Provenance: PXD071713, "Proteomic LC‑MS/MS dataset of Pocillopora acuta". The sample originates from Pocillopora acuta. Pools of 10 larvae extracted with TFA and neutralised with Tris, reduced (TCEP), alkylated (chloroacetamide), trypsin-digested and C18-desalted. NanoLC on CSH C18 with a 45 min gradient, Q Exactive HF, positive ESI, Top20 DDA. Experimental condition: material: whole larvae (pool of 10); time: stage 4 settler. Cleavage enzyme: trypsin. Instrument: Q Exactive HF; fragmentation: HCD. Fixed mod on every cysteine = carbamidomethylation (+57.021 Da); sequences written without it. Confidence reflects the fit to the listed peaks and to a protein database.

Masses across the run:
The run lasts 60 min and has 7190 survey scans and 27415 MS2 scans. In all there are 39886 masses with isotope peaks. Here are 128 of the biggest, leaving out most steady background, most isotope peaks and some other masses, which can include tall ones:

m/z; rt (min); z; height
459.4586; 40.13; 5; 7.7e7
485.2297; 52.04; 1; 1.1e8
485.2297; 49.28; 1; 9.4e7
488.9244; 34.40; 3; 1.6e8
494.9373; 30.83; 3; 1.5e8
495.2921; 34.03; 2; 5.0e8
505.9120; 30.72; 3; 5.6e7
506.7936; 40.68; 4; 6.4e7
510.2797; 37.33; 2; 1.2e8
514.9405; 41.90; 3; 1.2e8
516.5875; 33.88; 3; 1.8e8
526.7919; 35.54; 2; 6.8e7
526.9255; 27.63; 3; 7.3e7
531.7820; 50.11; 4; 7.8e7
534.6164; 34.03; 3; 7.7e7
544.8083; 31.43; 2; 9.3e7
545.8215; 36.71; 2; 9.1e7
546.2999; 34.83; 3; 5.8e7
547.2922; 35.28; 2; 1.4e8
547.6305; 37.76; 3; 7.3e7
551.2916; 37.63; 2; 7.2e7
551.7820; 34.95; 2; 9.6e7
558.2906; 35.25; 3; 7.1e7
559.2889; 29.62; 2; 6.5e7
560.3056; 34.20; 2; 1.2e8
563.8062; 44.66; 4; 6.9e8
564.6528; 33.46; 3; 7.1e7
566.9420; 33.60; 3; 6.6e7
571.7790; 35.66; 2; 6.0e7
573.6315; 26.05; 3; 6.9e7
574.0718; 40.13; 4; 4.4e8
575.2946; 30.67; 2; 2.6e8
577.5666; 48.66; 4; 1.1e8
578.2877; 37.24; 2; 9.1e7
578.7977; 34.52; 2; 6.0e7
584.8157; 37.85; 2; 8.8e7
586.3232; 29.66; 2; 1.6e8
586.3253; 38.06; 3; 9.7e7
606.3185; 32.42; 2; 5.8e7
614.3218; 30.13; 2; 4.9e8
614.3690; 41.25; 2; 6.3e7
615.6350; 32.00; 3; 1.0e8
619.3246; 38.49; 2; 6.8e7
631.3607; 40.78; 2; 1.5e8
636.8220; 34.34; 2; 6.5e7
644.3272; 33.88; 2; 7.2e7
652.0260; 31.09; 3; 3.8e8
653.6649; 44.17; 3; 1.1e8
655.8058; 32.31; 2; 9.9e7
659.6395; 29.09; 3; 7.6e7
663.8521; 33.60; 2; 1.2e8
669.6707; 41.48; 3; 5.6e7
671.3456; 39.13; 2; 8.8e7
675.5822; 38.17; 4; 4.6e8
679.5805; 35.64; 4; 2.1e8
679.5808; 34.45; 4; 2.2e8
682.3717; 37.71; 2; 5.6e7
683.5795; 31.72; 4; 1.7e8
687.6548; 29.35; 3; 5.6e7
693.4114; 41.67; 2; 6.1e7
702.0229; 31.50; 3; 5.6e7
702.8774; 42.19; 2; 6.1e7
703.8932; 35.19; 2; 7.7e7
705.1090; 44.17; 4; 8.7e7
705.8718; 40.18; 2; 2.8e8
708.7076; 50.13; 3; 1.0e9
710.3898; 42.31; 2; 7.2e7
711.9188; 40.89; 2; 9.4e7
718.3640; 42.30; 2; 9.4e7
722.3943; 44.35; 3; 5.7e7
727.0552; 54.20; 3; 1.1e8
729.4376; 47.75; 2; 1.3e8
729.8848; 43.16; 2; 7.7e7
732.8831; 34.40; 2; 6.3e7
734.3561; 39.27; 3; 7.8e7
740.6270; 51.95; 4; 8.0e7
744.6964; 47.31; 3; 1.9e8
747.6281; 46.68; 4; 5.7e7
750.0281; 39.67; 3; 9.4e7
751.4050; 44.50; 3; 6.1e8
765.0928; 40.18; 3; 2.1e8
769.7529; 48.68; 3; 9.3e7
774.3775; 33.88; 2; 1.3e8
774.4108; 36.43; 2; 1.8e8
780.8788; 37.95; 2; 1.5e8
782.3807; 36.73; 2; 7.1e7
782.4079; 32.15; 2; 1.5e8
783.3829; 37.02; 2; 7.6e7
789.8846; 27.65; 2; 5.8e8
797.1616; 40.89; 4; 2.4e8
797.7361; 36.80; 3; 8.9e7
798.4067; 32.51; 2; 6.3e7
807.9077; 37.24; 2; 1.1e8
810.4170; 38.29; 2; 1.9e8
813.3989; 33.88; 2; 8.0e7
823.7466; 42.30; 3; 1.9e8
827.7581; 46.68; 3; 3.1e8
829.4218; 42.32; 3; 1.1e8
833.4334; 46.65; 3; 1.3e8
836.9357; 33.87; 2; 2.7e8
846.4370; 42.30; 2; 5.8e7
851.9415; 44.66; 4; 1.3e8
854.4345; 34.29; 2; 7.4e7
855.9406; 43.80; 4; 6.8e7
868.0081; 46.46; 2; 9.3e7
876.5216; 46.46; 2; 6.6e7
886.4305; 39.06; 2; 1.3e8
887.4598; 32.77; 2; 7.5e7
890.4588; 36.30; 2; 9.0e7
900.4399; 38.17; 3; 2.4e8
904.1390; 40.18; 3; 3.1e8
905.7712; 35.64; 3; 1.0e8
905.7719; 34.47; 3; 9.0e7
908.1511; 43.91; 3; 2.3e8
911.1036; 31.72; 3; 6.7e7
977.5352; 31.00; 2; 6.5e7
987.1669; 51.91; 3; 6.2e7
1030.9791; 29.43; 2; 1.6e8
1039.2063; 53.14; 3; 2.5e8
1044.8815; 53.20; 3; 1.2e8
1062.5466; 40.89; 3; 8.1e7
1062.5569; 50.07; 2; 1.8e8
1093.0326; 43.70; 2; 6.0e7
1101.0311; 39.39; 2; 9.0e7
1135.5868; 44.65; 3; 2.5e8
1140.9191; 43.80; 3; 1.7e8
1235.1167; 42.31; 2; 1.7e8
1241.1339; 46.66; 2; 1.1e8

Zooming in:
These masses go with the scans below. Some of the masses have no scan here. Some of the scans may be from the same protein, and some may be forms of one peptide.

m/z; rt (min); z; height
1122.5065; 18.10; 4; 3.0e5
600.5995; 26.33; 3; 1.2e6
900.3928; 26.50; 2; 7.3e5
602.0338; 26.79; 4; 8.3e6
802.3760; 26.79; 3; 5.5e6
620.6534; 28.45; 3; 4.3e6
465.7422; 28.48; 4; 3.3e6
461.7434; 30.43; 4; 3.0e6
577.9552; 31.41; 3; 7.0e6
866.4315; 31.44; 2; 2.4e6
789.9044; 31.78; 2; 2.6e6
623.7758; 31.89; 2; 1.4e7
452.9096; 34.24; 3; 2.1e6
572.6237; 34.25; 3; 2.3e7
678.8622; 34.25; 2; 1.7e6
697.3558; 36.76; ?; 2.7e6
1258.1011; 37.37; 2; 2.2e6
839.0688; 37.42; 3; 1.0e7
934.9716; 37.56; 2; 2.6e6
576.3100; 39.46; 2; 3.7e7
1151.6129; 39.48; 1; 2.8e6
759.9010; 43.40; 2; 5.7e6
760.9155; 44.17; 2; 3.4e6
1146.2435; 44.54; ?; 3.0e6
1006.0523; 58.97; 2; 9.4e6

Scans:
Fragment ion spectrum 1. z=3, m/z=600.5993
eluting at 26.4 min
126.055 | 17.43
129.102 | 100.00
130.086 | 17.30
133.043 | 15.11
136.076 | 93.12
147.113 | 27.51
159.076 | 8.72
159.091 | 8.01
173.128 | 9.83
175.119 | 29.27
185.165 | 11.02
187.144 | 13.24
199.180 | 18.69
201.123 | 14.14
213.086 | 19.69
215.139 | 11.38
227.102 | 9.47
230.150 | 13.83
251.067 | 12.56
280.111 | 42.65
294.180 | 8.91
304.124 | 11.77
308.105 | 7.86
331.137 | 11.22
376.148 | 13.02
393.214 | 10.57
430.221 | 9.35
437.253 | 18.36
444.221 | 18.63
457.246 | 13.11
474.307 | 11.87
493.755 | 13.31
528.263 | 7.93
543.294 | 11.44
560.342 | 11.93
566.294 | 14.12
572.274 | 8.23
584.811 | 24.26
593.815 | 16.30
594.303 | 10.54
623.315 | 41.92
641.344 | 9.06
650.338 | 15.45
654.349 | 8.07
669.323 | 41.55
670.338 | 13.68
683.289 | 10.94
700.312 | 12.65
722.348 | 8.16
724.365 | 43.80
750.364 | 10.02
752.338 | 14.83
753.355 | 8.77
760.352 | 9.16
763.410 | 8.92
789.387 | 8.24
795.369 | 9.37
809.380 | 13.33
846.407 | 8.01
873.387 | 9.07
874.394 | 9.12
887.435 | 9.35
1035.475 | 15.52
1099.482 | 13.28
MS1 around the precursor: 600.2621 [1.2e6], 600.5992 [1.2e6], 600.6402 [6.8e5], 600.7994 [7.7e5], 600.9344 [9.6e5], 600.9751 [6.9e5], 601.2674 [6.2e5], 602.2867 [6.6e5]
Best hit: CFTKYPEGM(+15.99)PDYFK selected as M+1, 98%
Source protein: Green fluorescent protein (pdam_00020479, A0A3M6TPN5, Pocillopora damicornis)
Fragment ions: y1-H2O at 129.102 | y1-NH3 at 130.086 | a1 at 133.043 | imm. Y at 136.076 | y1 at 147.113 | a2 at 280.111 | y2 at 294.180 | b2 at 308.105 | int(PDY) at 376.148 | int(TKY) at 393.214 | y3 at 457.246 | y4 at 572.274 | y5 at 669.323 | b5-NH3 at 683.289 | b5 at 700.312 | y7-CH4SO at 809.380 | y7 at 873.387 | y7 iso1 at 874.394 | y9-CH4SO at 1035.475 | y9 at 1099.482

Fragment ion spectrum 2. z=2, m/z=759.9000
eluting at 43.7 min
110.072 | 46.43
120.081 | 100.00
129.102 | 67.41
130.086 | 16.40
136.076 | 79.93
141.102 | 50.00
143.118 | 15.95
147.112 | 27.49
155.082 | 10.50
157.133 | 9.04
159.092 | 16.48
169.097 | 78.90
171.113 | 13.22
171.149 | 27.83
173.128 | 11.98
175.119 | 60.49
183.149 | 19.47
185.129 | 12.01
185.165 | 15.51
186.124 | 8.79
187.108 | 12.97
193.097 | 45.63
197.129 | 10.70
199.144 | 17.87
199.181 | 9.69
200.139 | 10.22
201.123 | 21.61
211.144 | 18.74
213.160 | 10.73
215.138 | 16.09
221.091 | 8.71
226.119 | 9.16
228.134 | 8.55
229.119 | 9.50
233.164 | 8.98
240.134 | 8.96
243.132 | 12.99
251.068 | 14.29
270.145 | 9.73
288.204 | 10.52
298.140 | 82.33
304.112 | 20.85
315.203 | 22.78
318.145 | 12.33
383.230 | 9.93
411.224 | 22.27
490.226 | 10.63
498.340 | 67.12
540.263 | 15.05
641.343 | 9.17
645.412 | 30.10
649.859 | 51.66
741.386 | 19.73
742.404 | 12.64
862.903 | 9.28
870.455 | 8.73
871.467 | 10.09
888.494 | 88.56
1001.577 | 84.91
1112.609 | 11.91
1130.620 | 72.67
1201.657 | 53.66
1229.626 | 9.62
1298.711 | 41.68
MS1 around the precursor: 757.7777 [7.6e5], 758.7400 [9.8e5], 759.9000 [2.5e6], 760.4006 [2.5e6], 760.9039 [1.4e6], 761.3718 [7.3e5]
Best hit: GYPAELENFPLLR, 99%
Source protein: GST N-terminal domain-containing protein (pdam_00021222, A0A3M6TQF1, Pocillopora damicornis)
Fragment ions: imm. F at 120.081 | imm. Y at 136.076 | int(PA-CO) at 141.102 | int(PA) at 169.097 | y1 at 175.119 | int(PL-CO) at 183.149 | a2 at 193.097 | int(PL) at 211.144 | int(EL-CO) at 215.138 | b2 at 221.091 | int(EL) at 243.132 | y2 at 288.204 | int(PAE) at 298.140 | b3 at 318.145 | int(PAEL) at 411.224 | y4 at 498.340 | int(PAELE) at 540.263 | y11-NH3^2 at 641.343 | y5 at 645.412 | y11^2 at 649.859 | y7-NH3 at 871.467 | y7 at 888.494 | y8 at 1001.577 | y9-H2O at 1112.609 | y9 at 1130.620 | y10 at 1201.657 | y11 at 1298.711

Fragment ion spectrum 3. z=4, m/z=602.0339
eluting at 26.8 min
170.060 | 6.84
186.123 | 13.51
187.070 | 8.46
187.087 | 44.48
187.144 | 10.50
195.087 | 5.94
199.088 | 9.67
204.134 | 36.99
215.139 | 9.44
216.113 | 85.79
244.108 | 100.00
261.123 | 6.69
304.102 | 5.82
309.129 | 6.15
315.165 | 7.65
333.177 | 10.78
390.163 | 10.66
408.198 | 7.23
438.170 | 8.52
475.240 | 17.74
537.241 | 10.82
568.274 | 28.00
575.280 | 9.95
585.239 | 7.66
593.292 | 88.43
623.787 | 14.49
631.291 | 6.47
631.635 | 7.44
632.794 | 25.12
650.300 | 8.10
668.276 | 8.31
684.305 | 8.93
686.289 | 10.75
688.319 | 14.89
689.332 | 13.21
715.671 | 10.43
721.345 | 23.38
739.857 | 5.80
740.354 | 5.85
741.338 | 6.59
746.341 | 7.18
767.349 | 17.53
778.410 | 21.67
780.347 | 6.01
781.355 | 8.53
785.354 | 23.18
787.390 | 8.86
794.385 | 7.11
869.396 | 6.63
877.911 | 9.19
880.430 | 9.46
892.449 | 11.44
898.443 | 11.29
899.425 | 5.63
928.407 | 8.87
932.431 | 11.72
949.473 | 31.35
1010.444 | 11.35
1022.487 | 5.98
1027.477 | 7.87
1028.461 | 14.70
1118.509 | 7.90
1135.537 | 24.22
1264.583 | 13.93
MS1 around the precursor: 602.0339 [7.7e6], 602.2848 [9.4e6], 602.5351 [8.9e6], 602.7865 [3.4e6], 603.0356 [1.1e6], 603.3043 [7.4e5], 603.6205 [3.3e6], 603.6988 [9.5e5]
Best hit: GWVNGHEFTIEGEGNGKPYEGK, 99%
Source protein: Green fluorescent protein (pdam_00020479, A0A3M6TPN5, Pocillopora damicornis)
Fragment ions: y2-H2O at 186.123 | int(EG) at 187.070 | int(TI-CO) at 187.144 | int(GH) at 195.087 | y2 at 204.134 | int(TI) at 215.139 | a2 at 216.113 | b2 at 244.108 | int(PY) at 261.123 | int(NGH) at 309.129 | y3-H2O at 315.165 | y3 at 333.177 | int(PYE) at 390.163 | int(VNGH) at 408.198 | int(NGHE) at 438.170 | y9^2 at 475.240 | y11^2 at 568.274 | y5-H2O at 575.280 | y5 at 593.292 | y12-H2O^2 at 623.787 | y17^3 at 631.291 | y12^2 at 632.794 | y18^3 at 650.300 | y19^3 at 688.319 | y13^2 at 689.332 | y20^3 at 721.345 | y14^2 at 739.857 | y14^2 iso1 at 740.354 | y7 at 778.410 | b7 at 780.347 | y16-NH3^2 at 869.396 | y16^2 at 877.911 | y8 at 892.449 | y9-NH3 at 932.431 | y9 at 949.473 | b9-H2O at 1010.444 | b9 at 1028.461 | y11-NH3 at 1118.509 | y11 at 1135.537 | y12 at 1264.583

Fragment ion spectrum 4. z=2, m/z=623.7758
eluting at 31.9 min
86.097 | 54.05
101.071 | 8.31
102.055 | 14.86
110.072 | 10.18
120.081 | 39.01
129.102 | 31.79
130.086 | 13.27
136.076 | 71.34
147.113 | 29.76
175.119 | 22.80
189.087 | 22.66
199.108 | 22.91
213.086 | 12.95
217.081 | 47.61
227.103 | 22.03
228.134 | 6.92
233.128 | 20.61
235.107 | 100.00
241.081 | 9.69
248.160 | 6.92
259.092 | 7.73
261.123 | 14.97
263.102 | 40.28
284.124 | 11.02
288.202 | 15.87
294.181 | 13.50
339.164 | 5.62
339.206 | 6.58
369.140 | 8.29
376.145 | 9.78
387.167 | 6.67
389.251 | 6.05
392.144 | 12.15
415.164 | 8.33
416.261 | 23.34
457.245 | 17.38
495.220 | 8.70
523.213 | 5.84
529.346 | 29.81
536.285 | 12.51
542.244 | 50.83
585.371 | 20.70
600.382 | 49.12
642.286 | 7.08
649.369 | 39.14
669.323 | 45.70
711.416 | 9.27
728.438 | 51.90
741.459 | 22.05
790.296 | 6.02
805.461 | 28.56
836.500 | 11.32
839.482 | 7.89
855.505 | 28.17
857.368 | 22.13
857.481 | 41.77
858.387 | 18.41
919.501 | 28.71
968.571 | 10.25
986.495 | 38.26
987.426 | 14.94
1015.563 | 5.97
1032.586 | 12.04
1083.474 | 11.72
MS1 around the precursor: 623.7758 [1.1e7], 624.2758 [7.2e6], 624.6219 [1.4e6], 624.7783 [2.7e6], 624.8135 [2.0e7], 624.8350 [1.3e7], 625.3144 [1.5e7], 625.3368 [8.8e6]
Best hit: YPEGMPDYFK, 60%; YPADMPDYFK, 35%
More than one peptide fits the precursor and some of the fragments.
Source protein: Green fluorescent protein (pdam_00020479, A0A3M6TPN5, Pocillopora damicornis), if the peptide is right
Fragment ions for the first candidate: imm. E at 102.055 | imm. F at 120.081 | y1-H2O at 129.102 | y1-NH3 at 130.086 | imm. Y at 136.076 | y1 at 147.113 | a2 at 233.128 | b2 at 261.123 | int(PEG) at 284.124 | y2 at 294.181 | int(PEGM) at 415.164 | y3 at 457.245 | y9^2 at 542.244 | y5 at 669.323 | y9 at 1083.474

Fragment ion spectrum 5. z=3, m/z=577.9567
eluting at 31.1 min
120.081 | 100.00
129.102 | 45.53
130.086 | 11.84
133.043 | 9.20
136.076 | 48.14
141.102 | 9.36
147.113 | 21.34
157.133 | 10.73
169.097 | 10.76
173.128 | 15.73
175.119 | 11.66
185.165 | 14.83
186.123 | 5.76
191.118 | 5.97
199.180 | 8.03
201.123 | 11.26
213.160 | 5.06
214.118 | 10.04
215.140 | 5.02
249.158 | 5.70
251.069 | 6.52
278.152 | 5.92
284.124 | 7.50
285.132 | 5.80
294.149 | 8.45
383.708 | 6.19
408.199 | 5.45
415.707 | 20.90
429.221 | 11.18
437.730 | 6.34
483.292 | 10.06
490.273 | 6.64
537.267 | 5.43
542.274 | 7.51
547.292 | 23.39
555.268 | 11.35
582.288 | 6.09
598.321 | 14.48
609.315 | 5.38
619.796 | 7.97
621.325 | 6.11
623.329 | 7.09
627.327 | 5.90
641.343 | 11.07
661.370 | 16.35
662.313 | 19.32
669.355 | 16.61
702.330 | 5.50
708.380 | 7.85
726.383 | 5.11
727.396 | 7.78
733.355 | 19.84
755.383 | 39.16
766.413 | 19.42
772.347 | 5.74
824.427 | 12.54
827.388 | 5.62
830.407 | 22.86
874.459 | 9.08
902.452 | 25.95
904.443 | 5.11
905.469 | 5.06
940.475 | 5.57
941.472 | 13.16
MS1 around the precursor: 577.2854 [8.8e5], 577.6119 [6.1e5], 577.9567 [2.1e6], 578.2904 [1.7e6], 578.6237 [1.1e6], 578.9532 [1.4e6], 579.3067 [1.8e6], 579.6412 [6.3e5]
Best hit: SIFHGVNFPADGPVM(+15.99)K, 99%
Source protein: Green fluorescent protein (pdam_00020479, A0A3M6TPN5, Pocillopora damicornis)
Fragment ions: imm. F at 120.081 | y1-H2O at 129.102 | y1-NH3 at 130.086 | int(PA-CO) at 141.102 | y1 at 147.113 | int(PA) at 169.097 | a2 at 173.128 | int(VN-CO) at 186.123 | b2 at 201.123 | int(VN) at 214.118 | int(PAD) at 284.124 | int(FH) at 285.132 | y2 at 294.149 | y8-CH4SO^2 at 383.708 | int(HGVN) at 408.199 | y8^2 at 415.707 | y5-CH4SO at 483.292 | y4 at 490.273 | int(PADGPV) at 537.267 | b5 at 542.274 | y5 at 547.292 | y6-CH4SO at 598.321 | b6-H2O at 623.329 | b6 at 641.343 | y6 at 662.313 | y7-CH4SO at 669.355 | y7 at 733.355 | b7 at 755.383 | y8-CH4SO at 766.413 | y8 at 830.407 | a8 at 874.459 | b8 at 902.452

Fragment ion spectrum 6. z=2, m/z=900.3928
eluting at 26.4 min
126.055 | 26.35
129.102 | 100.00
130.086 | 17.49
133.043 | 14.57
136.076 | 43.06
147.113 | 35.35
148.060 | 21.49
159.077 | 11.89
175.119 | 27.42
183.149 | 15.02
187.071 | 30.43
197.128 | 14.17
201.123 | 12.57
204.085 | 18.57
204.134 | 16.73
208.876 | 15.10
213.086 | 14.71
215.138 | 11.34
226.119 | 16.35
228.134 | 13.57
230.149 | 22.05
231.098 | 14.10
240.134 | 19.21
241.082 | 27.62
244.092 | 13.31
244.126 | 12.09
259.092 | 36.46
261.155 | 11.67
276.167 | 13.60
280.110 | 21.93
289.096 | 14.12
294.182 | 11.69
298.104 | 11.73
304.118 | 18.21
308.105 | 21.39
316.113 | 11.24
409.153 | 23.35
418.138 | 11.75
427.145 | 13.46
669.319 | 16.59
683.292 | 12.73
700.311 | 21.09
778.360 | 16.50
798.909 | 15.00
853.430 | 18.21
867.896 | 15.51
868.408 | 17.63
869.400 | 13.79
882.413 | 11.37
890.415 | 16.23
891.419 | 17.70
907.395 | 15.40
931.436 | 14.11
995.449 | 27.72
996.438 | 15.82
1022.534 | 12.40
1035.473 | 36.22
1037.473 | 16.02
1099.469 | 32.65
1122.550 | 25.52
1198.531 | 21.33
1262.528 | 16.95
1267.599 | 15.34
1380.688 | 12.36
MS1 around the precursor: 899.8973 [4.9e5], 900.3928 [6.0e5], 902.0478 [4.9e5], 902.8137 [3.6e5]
Best hit: CFTKYPEGM(+15.99)PDYFK selected as M+1, 90%; CFTKYPADM(+15.99)PDYFK selected as M+1, 5%
More than one peptide fits the precursor and some of the fragments.
Source protein: Green fluorescent protein (pdam_00020479, A0A3M6TPN5, Pocillopora damicornis)
Fragment ions for the first candidate: y1-H2O at 129.102 | y1-NH3 at 130.086 | a1 at 133.043 | imm. Y at 136.076 | y1 at 147.113 | a2 at 280.110 | y2 at 294.182 | b2 at 308.105 | b3 at 409.153 | y5 at 669.319 | b5-NH3 at 683.292 | b5 at 700.311 | parent-CH4SO^2 at 867.896 | y9-CH4SO at 1035.473 | y9 at 1099.469 | y10-CH4SO at 1198.531 | y10 at 1262.528

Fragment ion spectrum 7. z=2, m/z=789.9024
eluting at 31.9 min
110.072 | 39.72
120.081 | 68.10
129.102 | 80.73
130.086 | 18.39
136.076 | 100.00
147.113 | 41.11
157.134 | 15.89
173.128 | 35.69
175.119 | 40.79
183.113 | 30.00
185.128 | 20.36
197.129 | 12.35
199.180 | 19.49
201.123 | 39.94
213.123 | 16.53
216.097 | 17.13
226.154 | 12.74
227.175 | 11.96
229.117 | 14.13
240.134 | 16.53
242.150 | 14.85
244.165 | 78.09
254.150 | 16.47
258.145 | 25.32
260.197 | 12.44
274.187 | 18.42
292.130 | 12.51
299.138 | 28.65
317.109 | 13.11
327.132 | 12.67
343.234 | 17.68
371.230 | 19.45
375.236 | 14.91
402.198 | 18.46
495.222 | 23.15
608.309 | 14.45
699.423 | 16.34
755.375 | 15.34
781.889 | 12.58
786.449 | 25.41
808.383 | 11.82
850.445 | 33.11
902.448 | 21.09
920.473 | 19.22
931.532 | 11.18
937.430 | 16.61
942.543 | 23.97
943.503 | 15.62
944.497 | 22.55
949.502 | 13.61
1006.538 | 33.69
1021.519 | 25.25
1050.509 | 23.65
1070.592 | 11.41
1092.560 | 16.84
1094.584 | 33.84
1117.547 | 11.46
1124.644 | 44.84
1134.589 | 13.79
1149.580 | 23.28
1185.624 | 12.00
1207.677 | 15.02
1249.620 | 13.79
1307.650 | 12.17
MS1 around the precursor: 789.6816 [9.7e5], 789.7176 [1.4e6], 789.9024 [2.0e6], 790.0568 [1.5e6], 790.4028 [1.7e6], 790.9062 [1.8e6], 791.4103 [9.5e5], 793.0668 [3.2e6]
Best hit: LSAGGTATSFEEAIPK, 90%
Source protein: Aspartyl aminopeptidase (pdam_00024955, A0A3M6UPH5, Pocillopora damicornis)
Fragment ions: imm. F at 120.081 | y1-H2O at 129.102 | y1-NH3 at 130.086 | y1 at 147.113 | a2 at 173.128 | b2-H2O at 183.113 | b2 at 201.123 | int(SAG) at 216.097 | y2-H2O at 226.154 | y2 at 244.165 | b3-H2O at 254.150 | y8 at 920.473 | y9 at 1021.519 | y10 at 1092.560 | y13 at 1307.650

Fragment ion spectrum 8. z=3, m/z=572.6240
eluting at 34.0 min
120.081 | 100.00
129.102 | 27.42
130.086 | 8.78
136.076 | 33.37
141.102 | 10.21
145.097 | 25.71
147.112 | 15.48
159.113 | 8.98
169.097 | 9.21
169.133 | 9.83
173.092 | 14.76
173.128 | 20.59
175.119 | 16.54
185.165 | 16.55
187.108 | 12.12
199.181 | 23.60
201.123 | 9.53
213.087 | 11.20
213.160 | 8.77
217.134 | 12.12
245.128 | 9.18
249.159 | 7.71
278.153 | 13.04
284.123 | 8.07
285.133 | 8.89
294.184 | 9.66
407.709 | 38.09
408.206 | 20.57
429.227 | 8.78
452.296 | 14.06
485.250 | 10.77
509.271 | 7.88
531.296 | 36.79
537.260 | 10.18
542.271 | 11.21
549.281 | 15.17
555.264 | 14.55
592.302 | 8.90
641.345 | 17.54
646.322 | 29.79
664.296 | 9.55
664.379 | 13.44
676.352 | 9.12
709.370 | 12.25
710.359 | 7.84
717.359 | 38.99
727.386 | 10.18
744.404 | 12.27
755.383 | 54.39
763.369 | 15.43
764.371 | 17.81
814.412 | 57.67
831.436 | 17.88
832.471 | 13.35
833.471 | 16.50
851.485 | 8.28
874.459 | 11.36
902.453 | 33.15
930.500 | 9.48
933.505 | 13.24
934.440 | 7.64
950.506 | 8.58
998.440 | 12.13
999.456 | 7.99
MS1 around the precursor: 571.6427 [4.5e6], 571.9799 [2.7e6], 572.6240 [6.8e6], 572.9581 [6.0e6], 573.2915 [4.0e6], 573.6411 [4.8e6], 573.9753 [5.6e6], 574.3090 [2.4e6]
Relative to scan 5, this peptide measures about 16.00 Da lighter. Recurring here: that scan's b2, b5, b6, b7, b8 and y1. Shifted by that mass: that scan's y2 to 278.153, y5 to 531.296, y6 to 646.322, y7 to 717.359, y8 to 814.412.
Best hit: SIFHGVNFPADGPVMK, 99%
Source protein: Green fluorescent protein (pdam_00020479, A0A3M6TPN5, Pocillopora damicornis)
Fragment ions: imm. F at 120.081 | y1-H2O at 129.102 | y1-NH3 at 130.086 | int(PA-CO) at 141.102 | y1 at 147.112 | int(PA) at 169.097 | a2 at 173.128 | b2 at 201.123 | int(FP-CO) at 217.134 | int(FP) at 245.128 | y2 at 278.153 | int(PAD) at 284.123 | int(FH) at 285.133 | y8^2 at 407.709 | b4 at 485.250 | y5 at 531.296 | b5 at 542.271 | b6 at 641.345 | y6 at 646.322 | y7 at 717.359 | a7 at 727.386 | b7 at 755.383 | y8 at 814.412 | a8 at 874.459 | b8 at 902.453

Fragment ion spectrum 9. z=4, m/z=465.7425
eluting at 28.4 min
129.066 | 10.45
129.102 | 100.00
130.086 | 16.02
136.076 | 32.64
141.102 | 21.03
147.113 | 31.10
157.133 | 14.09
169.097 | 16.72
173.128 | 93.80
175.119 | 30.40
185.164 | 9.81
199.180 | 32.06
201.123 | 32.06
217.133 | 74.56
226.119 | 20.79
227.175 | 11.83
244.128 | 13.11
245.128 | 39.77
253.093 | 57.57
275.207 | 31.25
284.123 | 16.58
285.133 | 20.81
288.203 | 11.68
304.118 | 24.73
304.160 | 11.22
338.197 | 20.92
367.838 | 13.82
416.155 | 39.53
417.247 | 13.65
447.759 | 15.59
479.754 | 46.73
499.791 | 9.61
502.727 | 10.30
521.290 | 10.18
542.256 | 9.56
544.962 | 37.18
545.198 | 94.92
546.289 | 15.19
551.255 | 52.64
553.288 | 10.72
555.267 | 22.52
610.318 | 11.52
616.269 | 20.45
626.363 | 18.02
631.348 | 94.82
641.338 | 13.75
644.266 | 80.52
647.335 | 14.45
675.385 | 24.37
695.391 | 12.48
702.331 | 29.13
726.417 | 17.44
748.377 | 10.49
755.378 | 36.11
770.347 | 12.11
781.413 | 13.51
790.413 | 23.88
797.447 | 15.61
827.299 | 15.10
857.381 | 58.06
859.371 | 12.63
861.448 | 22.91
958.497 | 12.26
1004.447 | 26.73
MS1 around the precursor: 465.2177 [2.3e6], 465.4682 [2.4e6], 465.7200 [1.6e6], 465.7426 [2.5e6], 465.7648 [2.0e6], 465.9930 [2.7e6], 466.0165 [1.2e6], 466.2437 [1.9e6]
Compared with scan 5, the neutral mass is about 128.09 Da heavier. The peaks in common include scan 5's b2, b6, b7 and y1. Moved by the same mass, divided by the ion's charge: that scan's y5 to 675.385 (y6 here), y6 to 790.413 (y7 here), y7 to 861.448 (y8 here), y8 to 958.497 (y9 here), y8^2 to 479.754 (y9^2 here).
Best hit: SIFHGVNFPADGPVM(+15.99)KK, 99%
Source protein: Green fluorescent protein (pdam_00020479, A0A3M6TPN5, Pocillopora damicornis)
Fragment ions: y1-H2O at 129.102 | y1-NH3 at 130.086 | y1 at 147.113 | a2 at 173.128 | b2 at 201.123 | y2 at 275.207 | int(PAD) at 284.123 | y6^2 at 338.197 | y9^2 at 479.754 | y10-CH4SO^2 at 521.290 | y10^2 at 553.288 | b6 at 641.338 | y6 at 675.385 | y7-CH4SO at 726.417 | y14-NH3^2 at 748.377 | b7 at 755.378 | y7 at 790.413 | y8-CH4SO at 797.447 | y8 at 861.448 | y9 at 958.497

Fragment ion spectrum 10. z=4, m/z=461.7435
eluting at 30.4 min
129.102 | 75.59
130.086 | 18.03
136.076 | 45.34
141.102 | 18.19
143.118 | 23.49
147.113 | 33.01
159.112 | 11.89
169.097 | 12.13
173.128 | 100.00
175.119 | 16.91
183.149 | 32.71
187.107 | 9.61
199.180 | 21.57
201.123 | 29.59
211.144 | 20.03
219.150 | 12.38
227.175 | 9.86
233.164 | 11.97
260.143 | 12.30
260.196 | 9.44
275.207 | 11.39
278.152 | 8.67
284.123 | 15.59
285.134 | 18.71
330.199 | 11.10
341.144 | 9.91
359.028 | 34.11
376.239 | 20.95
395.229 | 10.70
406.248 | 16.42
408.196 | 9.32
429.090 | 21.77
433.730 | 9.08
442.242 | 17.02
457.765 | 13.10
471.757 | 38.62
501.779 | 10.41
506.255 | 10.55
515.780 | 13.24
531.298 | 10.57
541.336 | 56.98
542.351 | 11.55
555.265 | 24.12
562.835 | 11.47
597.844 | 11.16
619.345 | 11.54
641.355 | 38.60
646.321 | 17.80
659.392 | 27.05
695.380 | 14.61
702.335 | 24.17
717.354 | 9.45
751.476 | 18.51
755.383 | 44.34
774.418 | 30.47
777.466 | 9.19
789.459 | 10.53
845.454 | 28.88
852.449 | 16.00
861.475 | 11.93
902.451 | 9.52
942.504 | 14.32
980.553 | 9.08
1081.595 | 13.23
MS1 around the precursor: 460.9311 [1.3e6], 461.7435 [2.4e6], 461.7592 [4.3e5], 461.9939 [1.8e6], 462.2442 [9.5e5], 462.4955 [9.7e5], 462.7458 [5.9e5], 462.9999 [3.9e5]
Relative to scan 9, the neutral mass is about 16.00 Da lighter. Recurring here: scan 9's b2, b7, y1 and y2. Moved by the same mass, divided by the ion's charge: that scan's y6 to 659.392, y6^2 to 330.199, y7 to 774.418, y8 to 845.454, y9 to 942.504.
Best hit: SIFHGVNFPADGPVMKK, 99%
Source protein: Green fluorescent protein (pdam_00020479, A0A3M6TPN5, Pocillopora damicornis)
Fragment ions: y1-H2O at 129.102 | y1-NH3 at 130.086 | y1 at 147.113 | a2 at 173.128 | b2 at 201.123 | y2 at 275.207 | int(PAD) at 284.123 | y6^2 at 330.199 | int(PADG) at 341.144 | y3 at 406.248 | int(HGVN) at 408.196 | y9^2 at 471.757 | y6 at 659.392 | b7 at 755.383 | y7 at 774.418 | y8 at 845.454 | b8 at 902.451 | y9 at 942.504

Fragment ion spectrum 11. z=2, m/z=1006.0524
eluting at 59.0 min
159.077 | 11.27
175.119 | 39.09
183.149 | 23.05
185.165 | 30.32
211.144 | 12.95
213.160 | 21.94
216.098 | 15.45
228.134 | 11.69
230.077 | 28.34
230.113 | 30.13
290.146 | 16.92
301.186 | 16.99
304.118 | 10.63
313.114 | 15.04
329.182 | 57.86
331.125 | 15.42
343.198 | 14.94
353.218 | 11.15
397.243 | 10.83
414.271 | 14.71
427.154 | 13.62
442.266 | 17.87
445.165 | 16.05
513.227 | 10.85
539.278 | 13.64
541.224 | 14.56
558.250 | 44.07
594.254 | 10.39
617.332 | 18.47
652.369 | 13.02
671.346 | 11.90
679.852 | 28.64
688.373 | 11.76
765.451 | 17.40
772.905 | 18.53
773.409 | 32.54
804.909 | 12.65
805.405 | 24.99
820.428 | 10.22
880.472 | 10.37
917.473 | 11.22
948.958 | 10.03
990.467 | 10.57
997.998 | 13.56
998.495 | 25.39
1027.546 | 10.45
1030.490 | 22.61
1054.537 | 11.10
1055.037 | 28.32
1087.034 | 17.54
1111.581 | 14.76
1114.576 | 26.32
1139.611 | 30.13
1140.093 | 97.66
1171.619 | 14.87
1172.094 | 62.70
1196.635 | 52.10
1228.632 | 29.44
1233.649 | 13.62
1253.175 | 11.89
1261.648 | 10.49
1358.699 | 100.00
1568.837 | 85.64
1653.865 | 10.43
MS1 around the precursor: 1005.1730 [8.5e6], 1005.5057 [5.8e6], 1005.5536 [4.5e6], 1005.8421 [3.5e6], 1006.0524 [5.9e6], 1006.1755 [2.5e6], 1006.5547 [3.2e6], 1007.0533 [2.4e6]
Best hit: VTKGGPLPFSFDILSSAFK, 99%
Source protein: a variant or close relative of Green fluorescent protein (pdam_00020479, A0A3M6TPN5, Pocillopora damicornis)
Fragment ions: y5 at 539.278 | int(PFSFD) at 594.254 | y6 at 652.369 | y12-NH3^2 at 671.346 | y12^2 at 679.852 | y7 at 765.451 | y8 at 880.472 | y9 at 1027.546 | y10 at 1114.576 | b12-H2O at 1228.632 | y11 at 1261.648 | y12 at 1358.699 | y14 at 1568.837

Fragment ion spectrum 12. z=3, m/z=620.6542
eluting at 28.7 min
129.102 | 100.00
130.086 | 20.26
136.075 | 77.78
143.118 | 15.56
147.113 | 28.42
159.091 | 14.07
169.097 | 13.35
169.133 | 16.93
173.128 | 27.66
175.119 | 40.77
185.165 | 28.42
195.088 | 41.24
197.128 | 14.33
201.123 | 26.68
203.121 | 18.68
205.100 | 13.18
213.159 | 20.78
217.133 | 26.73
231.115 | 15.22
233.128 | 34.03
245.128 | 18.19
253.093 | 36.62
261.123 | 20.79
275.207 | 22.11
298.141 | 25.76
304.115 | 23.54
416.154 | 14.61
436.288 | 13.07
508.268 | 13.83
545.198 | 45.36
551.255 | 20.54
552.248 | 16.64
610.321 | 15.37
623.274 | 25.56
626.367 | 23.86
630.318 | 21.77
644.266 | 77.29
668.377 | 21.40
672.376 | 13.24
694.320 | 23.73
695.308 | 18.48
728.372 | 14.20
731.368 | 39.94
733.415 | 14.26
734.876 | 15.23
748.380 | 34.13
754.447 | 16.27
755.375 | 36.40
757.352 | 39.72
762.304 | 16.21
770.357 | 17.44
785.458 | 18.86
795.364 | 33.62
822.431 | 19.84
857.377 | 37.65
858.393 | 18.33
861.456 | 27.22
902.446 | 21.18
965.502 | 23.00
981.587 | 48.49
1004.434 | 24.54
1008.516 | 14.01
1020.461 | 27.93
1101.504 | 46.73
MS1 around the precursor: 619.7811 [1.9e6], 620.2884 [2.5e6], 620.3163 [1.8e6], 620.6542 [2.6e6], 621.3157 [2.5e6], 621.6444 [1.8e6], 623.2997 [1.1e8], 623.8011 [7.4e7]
Same neutral mass as scan 9, at another charge and at about the same time. The peaks in common include that scan's b2, b7, y1, y2 and y8.
Best hit: SIFHGVNFPADGPVM(+15.99)KK, 90%
Source protein: Green fluorescent protein (pdam_00020479, A0A3M6TPN5, Pocillopora damicornis)
Fragment ions: y1-H2O at 129.102 | y1-NH3 at 130.086 | y1 at 147.113 | a2 at 173.128 | b2 at 201.123 | y2 at 275.207 | y11^2 at 610.321 | y14-NH3^2 at 748.380 | b7 at 755.375 | y8 at 861.456 | b8 at 902.446
Probably mixed in: DHYEVIPFSCGYDKK, charge 3, m/z 619.95; its peaks: b2 at 253.093 | b3 at 416.154 | b4 at 545.198 | b5 at 644.266 | b6 at 757.352 | y7 at 857.377 | y9 at 1101.504

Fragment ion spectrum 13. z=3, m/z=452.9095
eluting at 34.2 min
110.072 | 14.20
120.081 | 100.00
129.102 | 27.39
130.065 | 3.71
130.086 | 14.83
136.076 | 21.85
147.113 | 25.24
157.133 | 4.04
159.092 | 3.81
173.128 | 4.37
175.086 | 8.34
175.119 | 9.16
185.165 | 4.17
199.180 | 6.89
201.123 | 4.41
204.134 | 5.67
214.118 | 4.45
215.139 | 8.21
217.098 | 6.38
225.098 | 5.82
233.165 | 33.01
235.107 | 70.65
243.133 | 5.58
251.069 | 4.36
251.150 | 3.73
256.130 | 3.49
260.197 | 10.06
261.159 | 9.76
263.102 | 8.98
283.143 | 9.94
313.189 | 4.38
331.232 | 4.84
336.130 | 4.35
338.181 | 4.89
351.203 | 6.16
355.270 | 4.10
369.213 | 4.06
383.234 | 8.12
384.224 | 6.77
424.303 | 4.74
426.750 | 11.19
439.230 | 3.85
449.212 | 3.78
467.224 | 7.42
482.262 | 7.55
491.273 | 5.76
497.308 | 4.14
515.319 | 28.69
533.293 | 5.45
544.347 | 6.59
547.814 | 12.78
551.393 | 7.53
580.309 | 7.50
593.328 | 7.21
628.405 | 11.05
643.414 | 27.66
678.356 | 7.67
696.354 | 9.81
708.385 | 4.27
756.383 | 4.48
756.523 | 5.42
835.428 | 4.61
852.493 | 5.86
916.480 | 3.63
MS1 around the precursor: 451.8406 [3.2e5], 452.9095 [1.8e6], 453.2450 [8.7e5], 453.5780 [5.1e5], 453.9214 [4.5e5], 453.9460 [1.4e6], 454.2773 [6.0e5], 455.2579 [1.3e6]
Best hit: DFLESHLPSALK, 99%
Source protein: GST N-terminal domain-containing protein (pdam_00021222, A0A3M6TQF1, Pocillopora damicornis)
Fragment ions: imm. H at 110.072 | imm. F at 120.081 | y1-H2O at 129.102 | y1-NH3 at 130.086 | y1 at 147.113 | y4-NH3^2 at 201.123 | int(LE-CO) at 215.139 | int(SH) at 225.098 | int(FL-CO) at 233.165 | a2 at 235.107 | int(LE) at 243.133 | int(HL) at 251.150 | int(PSA) at 256.130 | y2 at 260.197 | int(FL) at 261.159 | b2 at 263.102 | y3 at 331.232 | int(SHL) at 338.181 | int(LPSA) at 369.213 | y7^2 at 383.234 | y8^2 at 426.750 | int(LESH) at 467.224 | y9-H2O^2 at 482.262 | y9^2 at 491.273 | y5-H2O at 497.308 | y5 at 515.319 | y10^2 at 547.814 | y6 at 628.405 | y8 at 852.493

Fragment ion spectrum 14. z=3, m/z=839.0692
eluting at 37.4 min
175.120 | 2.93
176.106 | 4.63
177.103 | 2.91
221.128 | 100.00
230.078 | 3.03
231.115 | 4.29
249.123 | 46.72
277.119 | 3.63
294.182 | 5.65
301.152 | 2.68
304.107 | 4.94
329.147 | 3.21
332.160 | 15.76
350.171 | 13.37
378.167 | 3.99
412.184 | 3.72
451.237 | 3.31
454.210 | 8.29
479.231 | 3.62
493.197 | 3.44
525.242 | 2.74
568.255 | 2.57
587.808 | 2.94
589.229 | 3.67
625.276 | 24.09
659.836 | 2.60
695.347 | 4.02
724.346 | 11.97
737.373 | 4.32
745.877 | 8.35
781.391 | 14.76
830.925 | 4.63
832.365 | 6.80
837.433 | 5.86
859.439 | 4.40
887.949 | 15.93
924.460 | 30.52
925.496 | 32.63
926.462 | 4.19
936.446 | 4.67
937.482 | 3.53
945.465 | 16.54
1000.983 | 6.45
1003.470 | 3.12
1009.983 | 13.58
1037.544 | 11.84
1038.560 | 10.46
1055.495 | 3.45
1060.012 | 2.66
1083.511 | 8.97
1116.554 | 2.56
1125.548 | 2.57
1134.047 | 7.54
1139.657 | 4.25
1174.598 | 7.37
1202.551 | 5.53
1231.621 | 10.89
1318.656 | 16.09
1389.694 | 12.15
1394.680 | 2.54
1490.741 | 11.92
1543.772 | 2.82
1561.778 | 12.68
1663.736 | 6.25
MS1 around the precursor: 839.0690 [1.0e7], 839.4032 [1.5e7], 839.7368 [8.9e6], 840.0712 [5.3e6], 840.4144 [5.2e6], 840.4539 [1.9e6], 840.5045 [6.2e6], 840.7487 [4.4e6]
Best hit: TFTFEDGGVATASGHISLVGNCFK, 99%
Source protein: Green fluorescent protein (pdam_00020479, A0A3M6TPN5, Pocillopora damicornis)
Fragment ions: a2 at 221.128 | int(DGG) at 230.078 | b2-H2O at 231.115 | b2 at 249.123 | int(FE) at 277.119 | y2 at 294.182 | int(DGGV) at 329.147 | b3-H2O at 332.160 | b3 at 350.171 | int(TFE) at 378.167 | y3 at 454.210 | b4-H2O at 479.231 | y4 at 568.255 | y10^2 at 587.808 | y5 at 625.276 | y12^2 at 659.836 | y13^2 at 695.347 | y6 at 724.346 | y14^2 at 745.877 | y15^2 at 781.391 | y16^2 at 830.925 | y7 at 837.433 | y17^2 at 859.439 | y18^2 at 887.949 | y8 at 924.460 | y19-H2O^2 at 936.446 | y19^2 at 945.465 | y20-H2O^2 at 1000.983 | y20^2 at 1009.983 | y9 at 1037.544 | y21^2 at 1083.511 | y22^2 at 1134.047 | y10 at 1174.598 | y11 at 1231.621 | y12 at 1318.656 | y13 at 1389.694 | y14 at 1490.741 | y15-H2O at 1543.772 | y15 at 1561.778

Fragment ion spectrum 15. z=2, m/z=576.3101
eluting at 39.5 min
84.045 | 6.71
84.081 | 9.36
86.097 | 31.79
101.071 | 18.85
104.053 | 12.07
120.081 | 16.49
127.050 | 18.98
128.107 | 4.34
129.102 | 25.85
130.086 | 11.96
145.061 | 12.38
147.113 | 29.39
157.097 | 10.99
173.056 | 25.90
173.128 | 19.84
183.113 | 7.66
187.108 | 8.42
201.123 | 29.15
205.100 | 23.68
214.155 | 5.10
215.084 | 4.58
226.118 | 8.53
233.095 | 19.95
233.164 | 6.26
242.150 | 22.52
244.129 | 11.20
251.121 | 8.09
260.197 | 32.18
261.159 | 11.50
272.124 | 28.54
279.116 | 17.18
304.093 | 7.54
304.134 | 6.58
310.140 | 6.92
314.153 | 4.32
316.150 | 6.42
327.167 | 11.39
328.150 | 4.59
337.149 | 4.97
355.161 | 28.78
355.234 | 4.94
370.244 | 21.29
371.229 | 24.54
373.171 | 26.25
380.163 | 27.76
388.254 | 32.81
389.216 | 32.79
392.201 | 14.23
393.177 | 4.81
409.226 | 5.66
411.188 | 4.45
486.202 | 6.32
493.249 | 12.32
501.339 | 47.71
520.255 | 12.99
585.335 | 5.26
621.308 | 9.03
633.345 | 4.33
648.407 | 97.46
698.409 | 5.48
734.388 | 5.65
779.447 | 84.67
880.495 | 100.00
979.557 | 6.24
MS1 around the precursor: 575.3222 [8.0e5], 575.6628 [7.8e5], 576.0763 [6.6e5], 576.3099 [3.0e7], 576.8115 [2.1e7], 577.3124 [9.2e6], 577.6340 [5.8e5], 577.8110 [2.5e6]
Best hit: GDVTMFLQLK, 99%
Source protein: Green fluorescent protein (pdam_00020479, A0A3M6TPN5, Pocillopora damicornis)
Fragment ions: imm. Q-NH3 at 84.045 | imm. K-NH3 at 84.081 | imm. L/I at 86.097 | imm. Q at 101.071 | imm. M at 104.053 | imm. F at 120.081 | y1-H2O at 129.102 | y1-NH3 at 130.086 | a2 at 145.061 | y1 at 147.113 | b2 at 173.056 | int(VT-CO) at 173.128 | int(VT-H2O) at 183.113 | int(VT) at 201.123 | int(TM-CO) at 205.100 | int(LQ-CO) at 214.155 | int(TM-H2O) at 215.084 | int(TM) at 233.095 | int(FL-CO) at 233.164 | int(LQ) at 242.150 | a3 at 244.129 | int(MF-CO) at 251.121 | y2 at 260.197 | int(FL) at 261.159 | b3 at 272.124 | int(MF) at 279.116 | int(DVT) at 316.150 | b4-H2O at 355.161 | int(LQL) at 355.234 | y3-H2O at 370.244 | y3-NH3 at 371.229 | b4 at 373.171 | int(TMF) at 380.163 | y3 at 388.254 | int(FLQ) at 389.216 | int(MFL) at 392.201 | b5-H2O at 486.202 | int(TMFL) at 493.249 | y4 at 501.339 | int(MFLQ) at 520.255 | y5 at 648.407 | y6 at 779.447 | y7 at 880.495 | y8 at 979.557

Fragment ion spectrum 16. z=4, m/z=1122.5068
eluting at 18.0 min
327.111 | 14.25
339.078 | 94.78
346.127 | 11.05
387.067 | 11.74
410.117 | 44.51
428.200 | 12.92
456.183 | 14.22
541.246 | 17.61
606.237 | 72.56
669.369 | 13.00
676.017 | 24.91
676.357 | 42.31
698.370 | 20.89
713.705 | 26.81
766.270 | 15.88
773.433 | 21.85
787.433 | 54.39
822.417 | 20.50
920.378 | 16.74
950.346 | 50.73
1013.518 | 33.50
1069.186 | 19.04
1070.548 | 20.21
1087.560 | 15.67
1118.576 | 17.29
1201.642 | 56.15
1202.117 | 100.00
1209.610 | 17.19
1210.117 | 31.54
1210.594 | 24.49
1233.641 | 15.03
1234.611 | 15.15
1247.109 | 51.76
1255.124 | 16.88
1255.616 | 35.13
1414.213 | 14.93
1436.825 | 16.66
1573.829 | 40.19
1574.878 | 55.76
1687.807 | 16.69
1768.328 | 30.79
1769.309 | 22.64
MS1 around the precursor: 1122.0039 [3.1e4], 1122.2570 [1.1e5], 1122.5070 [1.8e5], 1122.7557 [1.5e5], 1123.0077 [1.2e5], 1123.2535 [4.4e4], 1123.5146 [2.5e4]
Best hit: unidentified

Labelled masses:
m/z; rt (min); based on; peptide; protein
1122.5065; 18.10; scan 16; unassigned; -
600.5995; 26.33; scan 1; CFTKYPEGM(+15.99)PDYFK selected as M+1; Green fluorescent protein (A0A3M6TPN5)
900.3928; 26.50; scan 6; CFTKYPEGM(+15.99)PDYFK selected as M+1; Green fluorescent protein (A0A3M6TPN5)
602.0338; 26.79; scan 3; GWVNGHEFTIEGEGNGKPYEGK; Green fluorescent protein (A0A3M6TPN5)
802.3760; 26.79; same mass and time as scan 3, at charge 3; GWVNGHEFTIEGEGNGKPYEGK; Green fluorescent protein (A0A3M6TPN5)
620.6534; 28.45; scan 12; SIFHGVNFPADGPVM(+15.99)KK; Green fluorescent protein (A0A3M6TPN5)
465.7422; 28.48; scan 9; SIFHGVNFPADGPVM(+15.99)KK; Green fluorescent protein (A0A3M6TPN5)
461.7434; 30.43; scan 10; SIFHGVNFPADGPVMKK; Green fluorescent protein (A0A3M6TPN5)
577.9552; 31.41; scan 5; SIFHGVNFPADGPVM(+15.99)K; Green fluorescent protein (A0A3M6TPN5)
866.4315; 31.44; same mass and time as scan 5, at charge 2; SIFHGVNFPADGPVM(+15.99)K; Green fluorescent protein (A0A3M6TPN5)
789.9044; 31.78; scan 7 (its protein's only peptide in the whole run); LSAGGTATSFEEAIPK; Aspartyl aminopeptidase (A0A3M6UPH5) (rests on one peptide)
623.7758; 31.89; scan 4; YPEGMPDYFK (uncertain); Green fluorescent protein (A0A3M6TPN5), if the peptide is right
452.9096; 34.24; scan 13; DFLESHLPSALK; GST N-terminal domain-containing protein (A0A3M6TQF1)
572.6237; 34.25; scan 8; SIFHGVNFPADGPVMK; Green fluorescent protein (A0A3M6TPN5)
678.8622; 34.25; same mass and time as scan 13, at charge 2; DFLESHLPSALK; GST N-terminal domain-containing protein (A0A3M6TQF1)
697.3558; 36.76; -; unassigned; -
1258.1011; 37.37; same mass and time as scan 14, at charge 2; TFTFEDGGVATASGHISLVGNCFK; Green fluorescent protein (A0A3M6TPN5)
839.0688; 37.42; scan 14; TFTFEDGGVATASGHISLVGNCFK; Green fluorescent protein (A0A3M6TPN5)
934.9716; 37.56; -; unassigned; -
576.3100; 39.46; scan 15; GDVTMFLQLK; Green fluorescent protein (A0A3M6TPN5)
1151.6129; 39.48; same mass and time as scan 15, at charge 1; GDVTMFLQLK; Green fluorescent protein (A0A3M6TPN5)
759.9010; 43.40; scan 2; GYPAELENFPLLR; GST N-terminal domain-containing protein (A0A3M6TQF1)
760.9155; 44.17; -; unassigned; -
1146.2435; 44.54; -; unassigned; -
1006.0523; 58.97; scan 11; VTKGGPLPFSFDILSSAFK; a variant or close relative of Green fluorescent protein (A0A3M6TPN5)

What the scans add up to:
- Scans 1, 3, 5, 6, 8, 9, 10, 11, 12, 14 and 15: 7 peptides of Green fluorescent protein (pdam_00020479, A0A3M6TPN5, Pocillopora damicornis) or of its close relatives. Scan 4 may belong here too.
- Scans 2 and 13: 2 peptides of GST N-terminal domain-containing protein (pdam_00021222, A0A3M6TQF1, Pocillopora damicornis). These scans cover residues 131-142 and 174-186 of its 210 residues.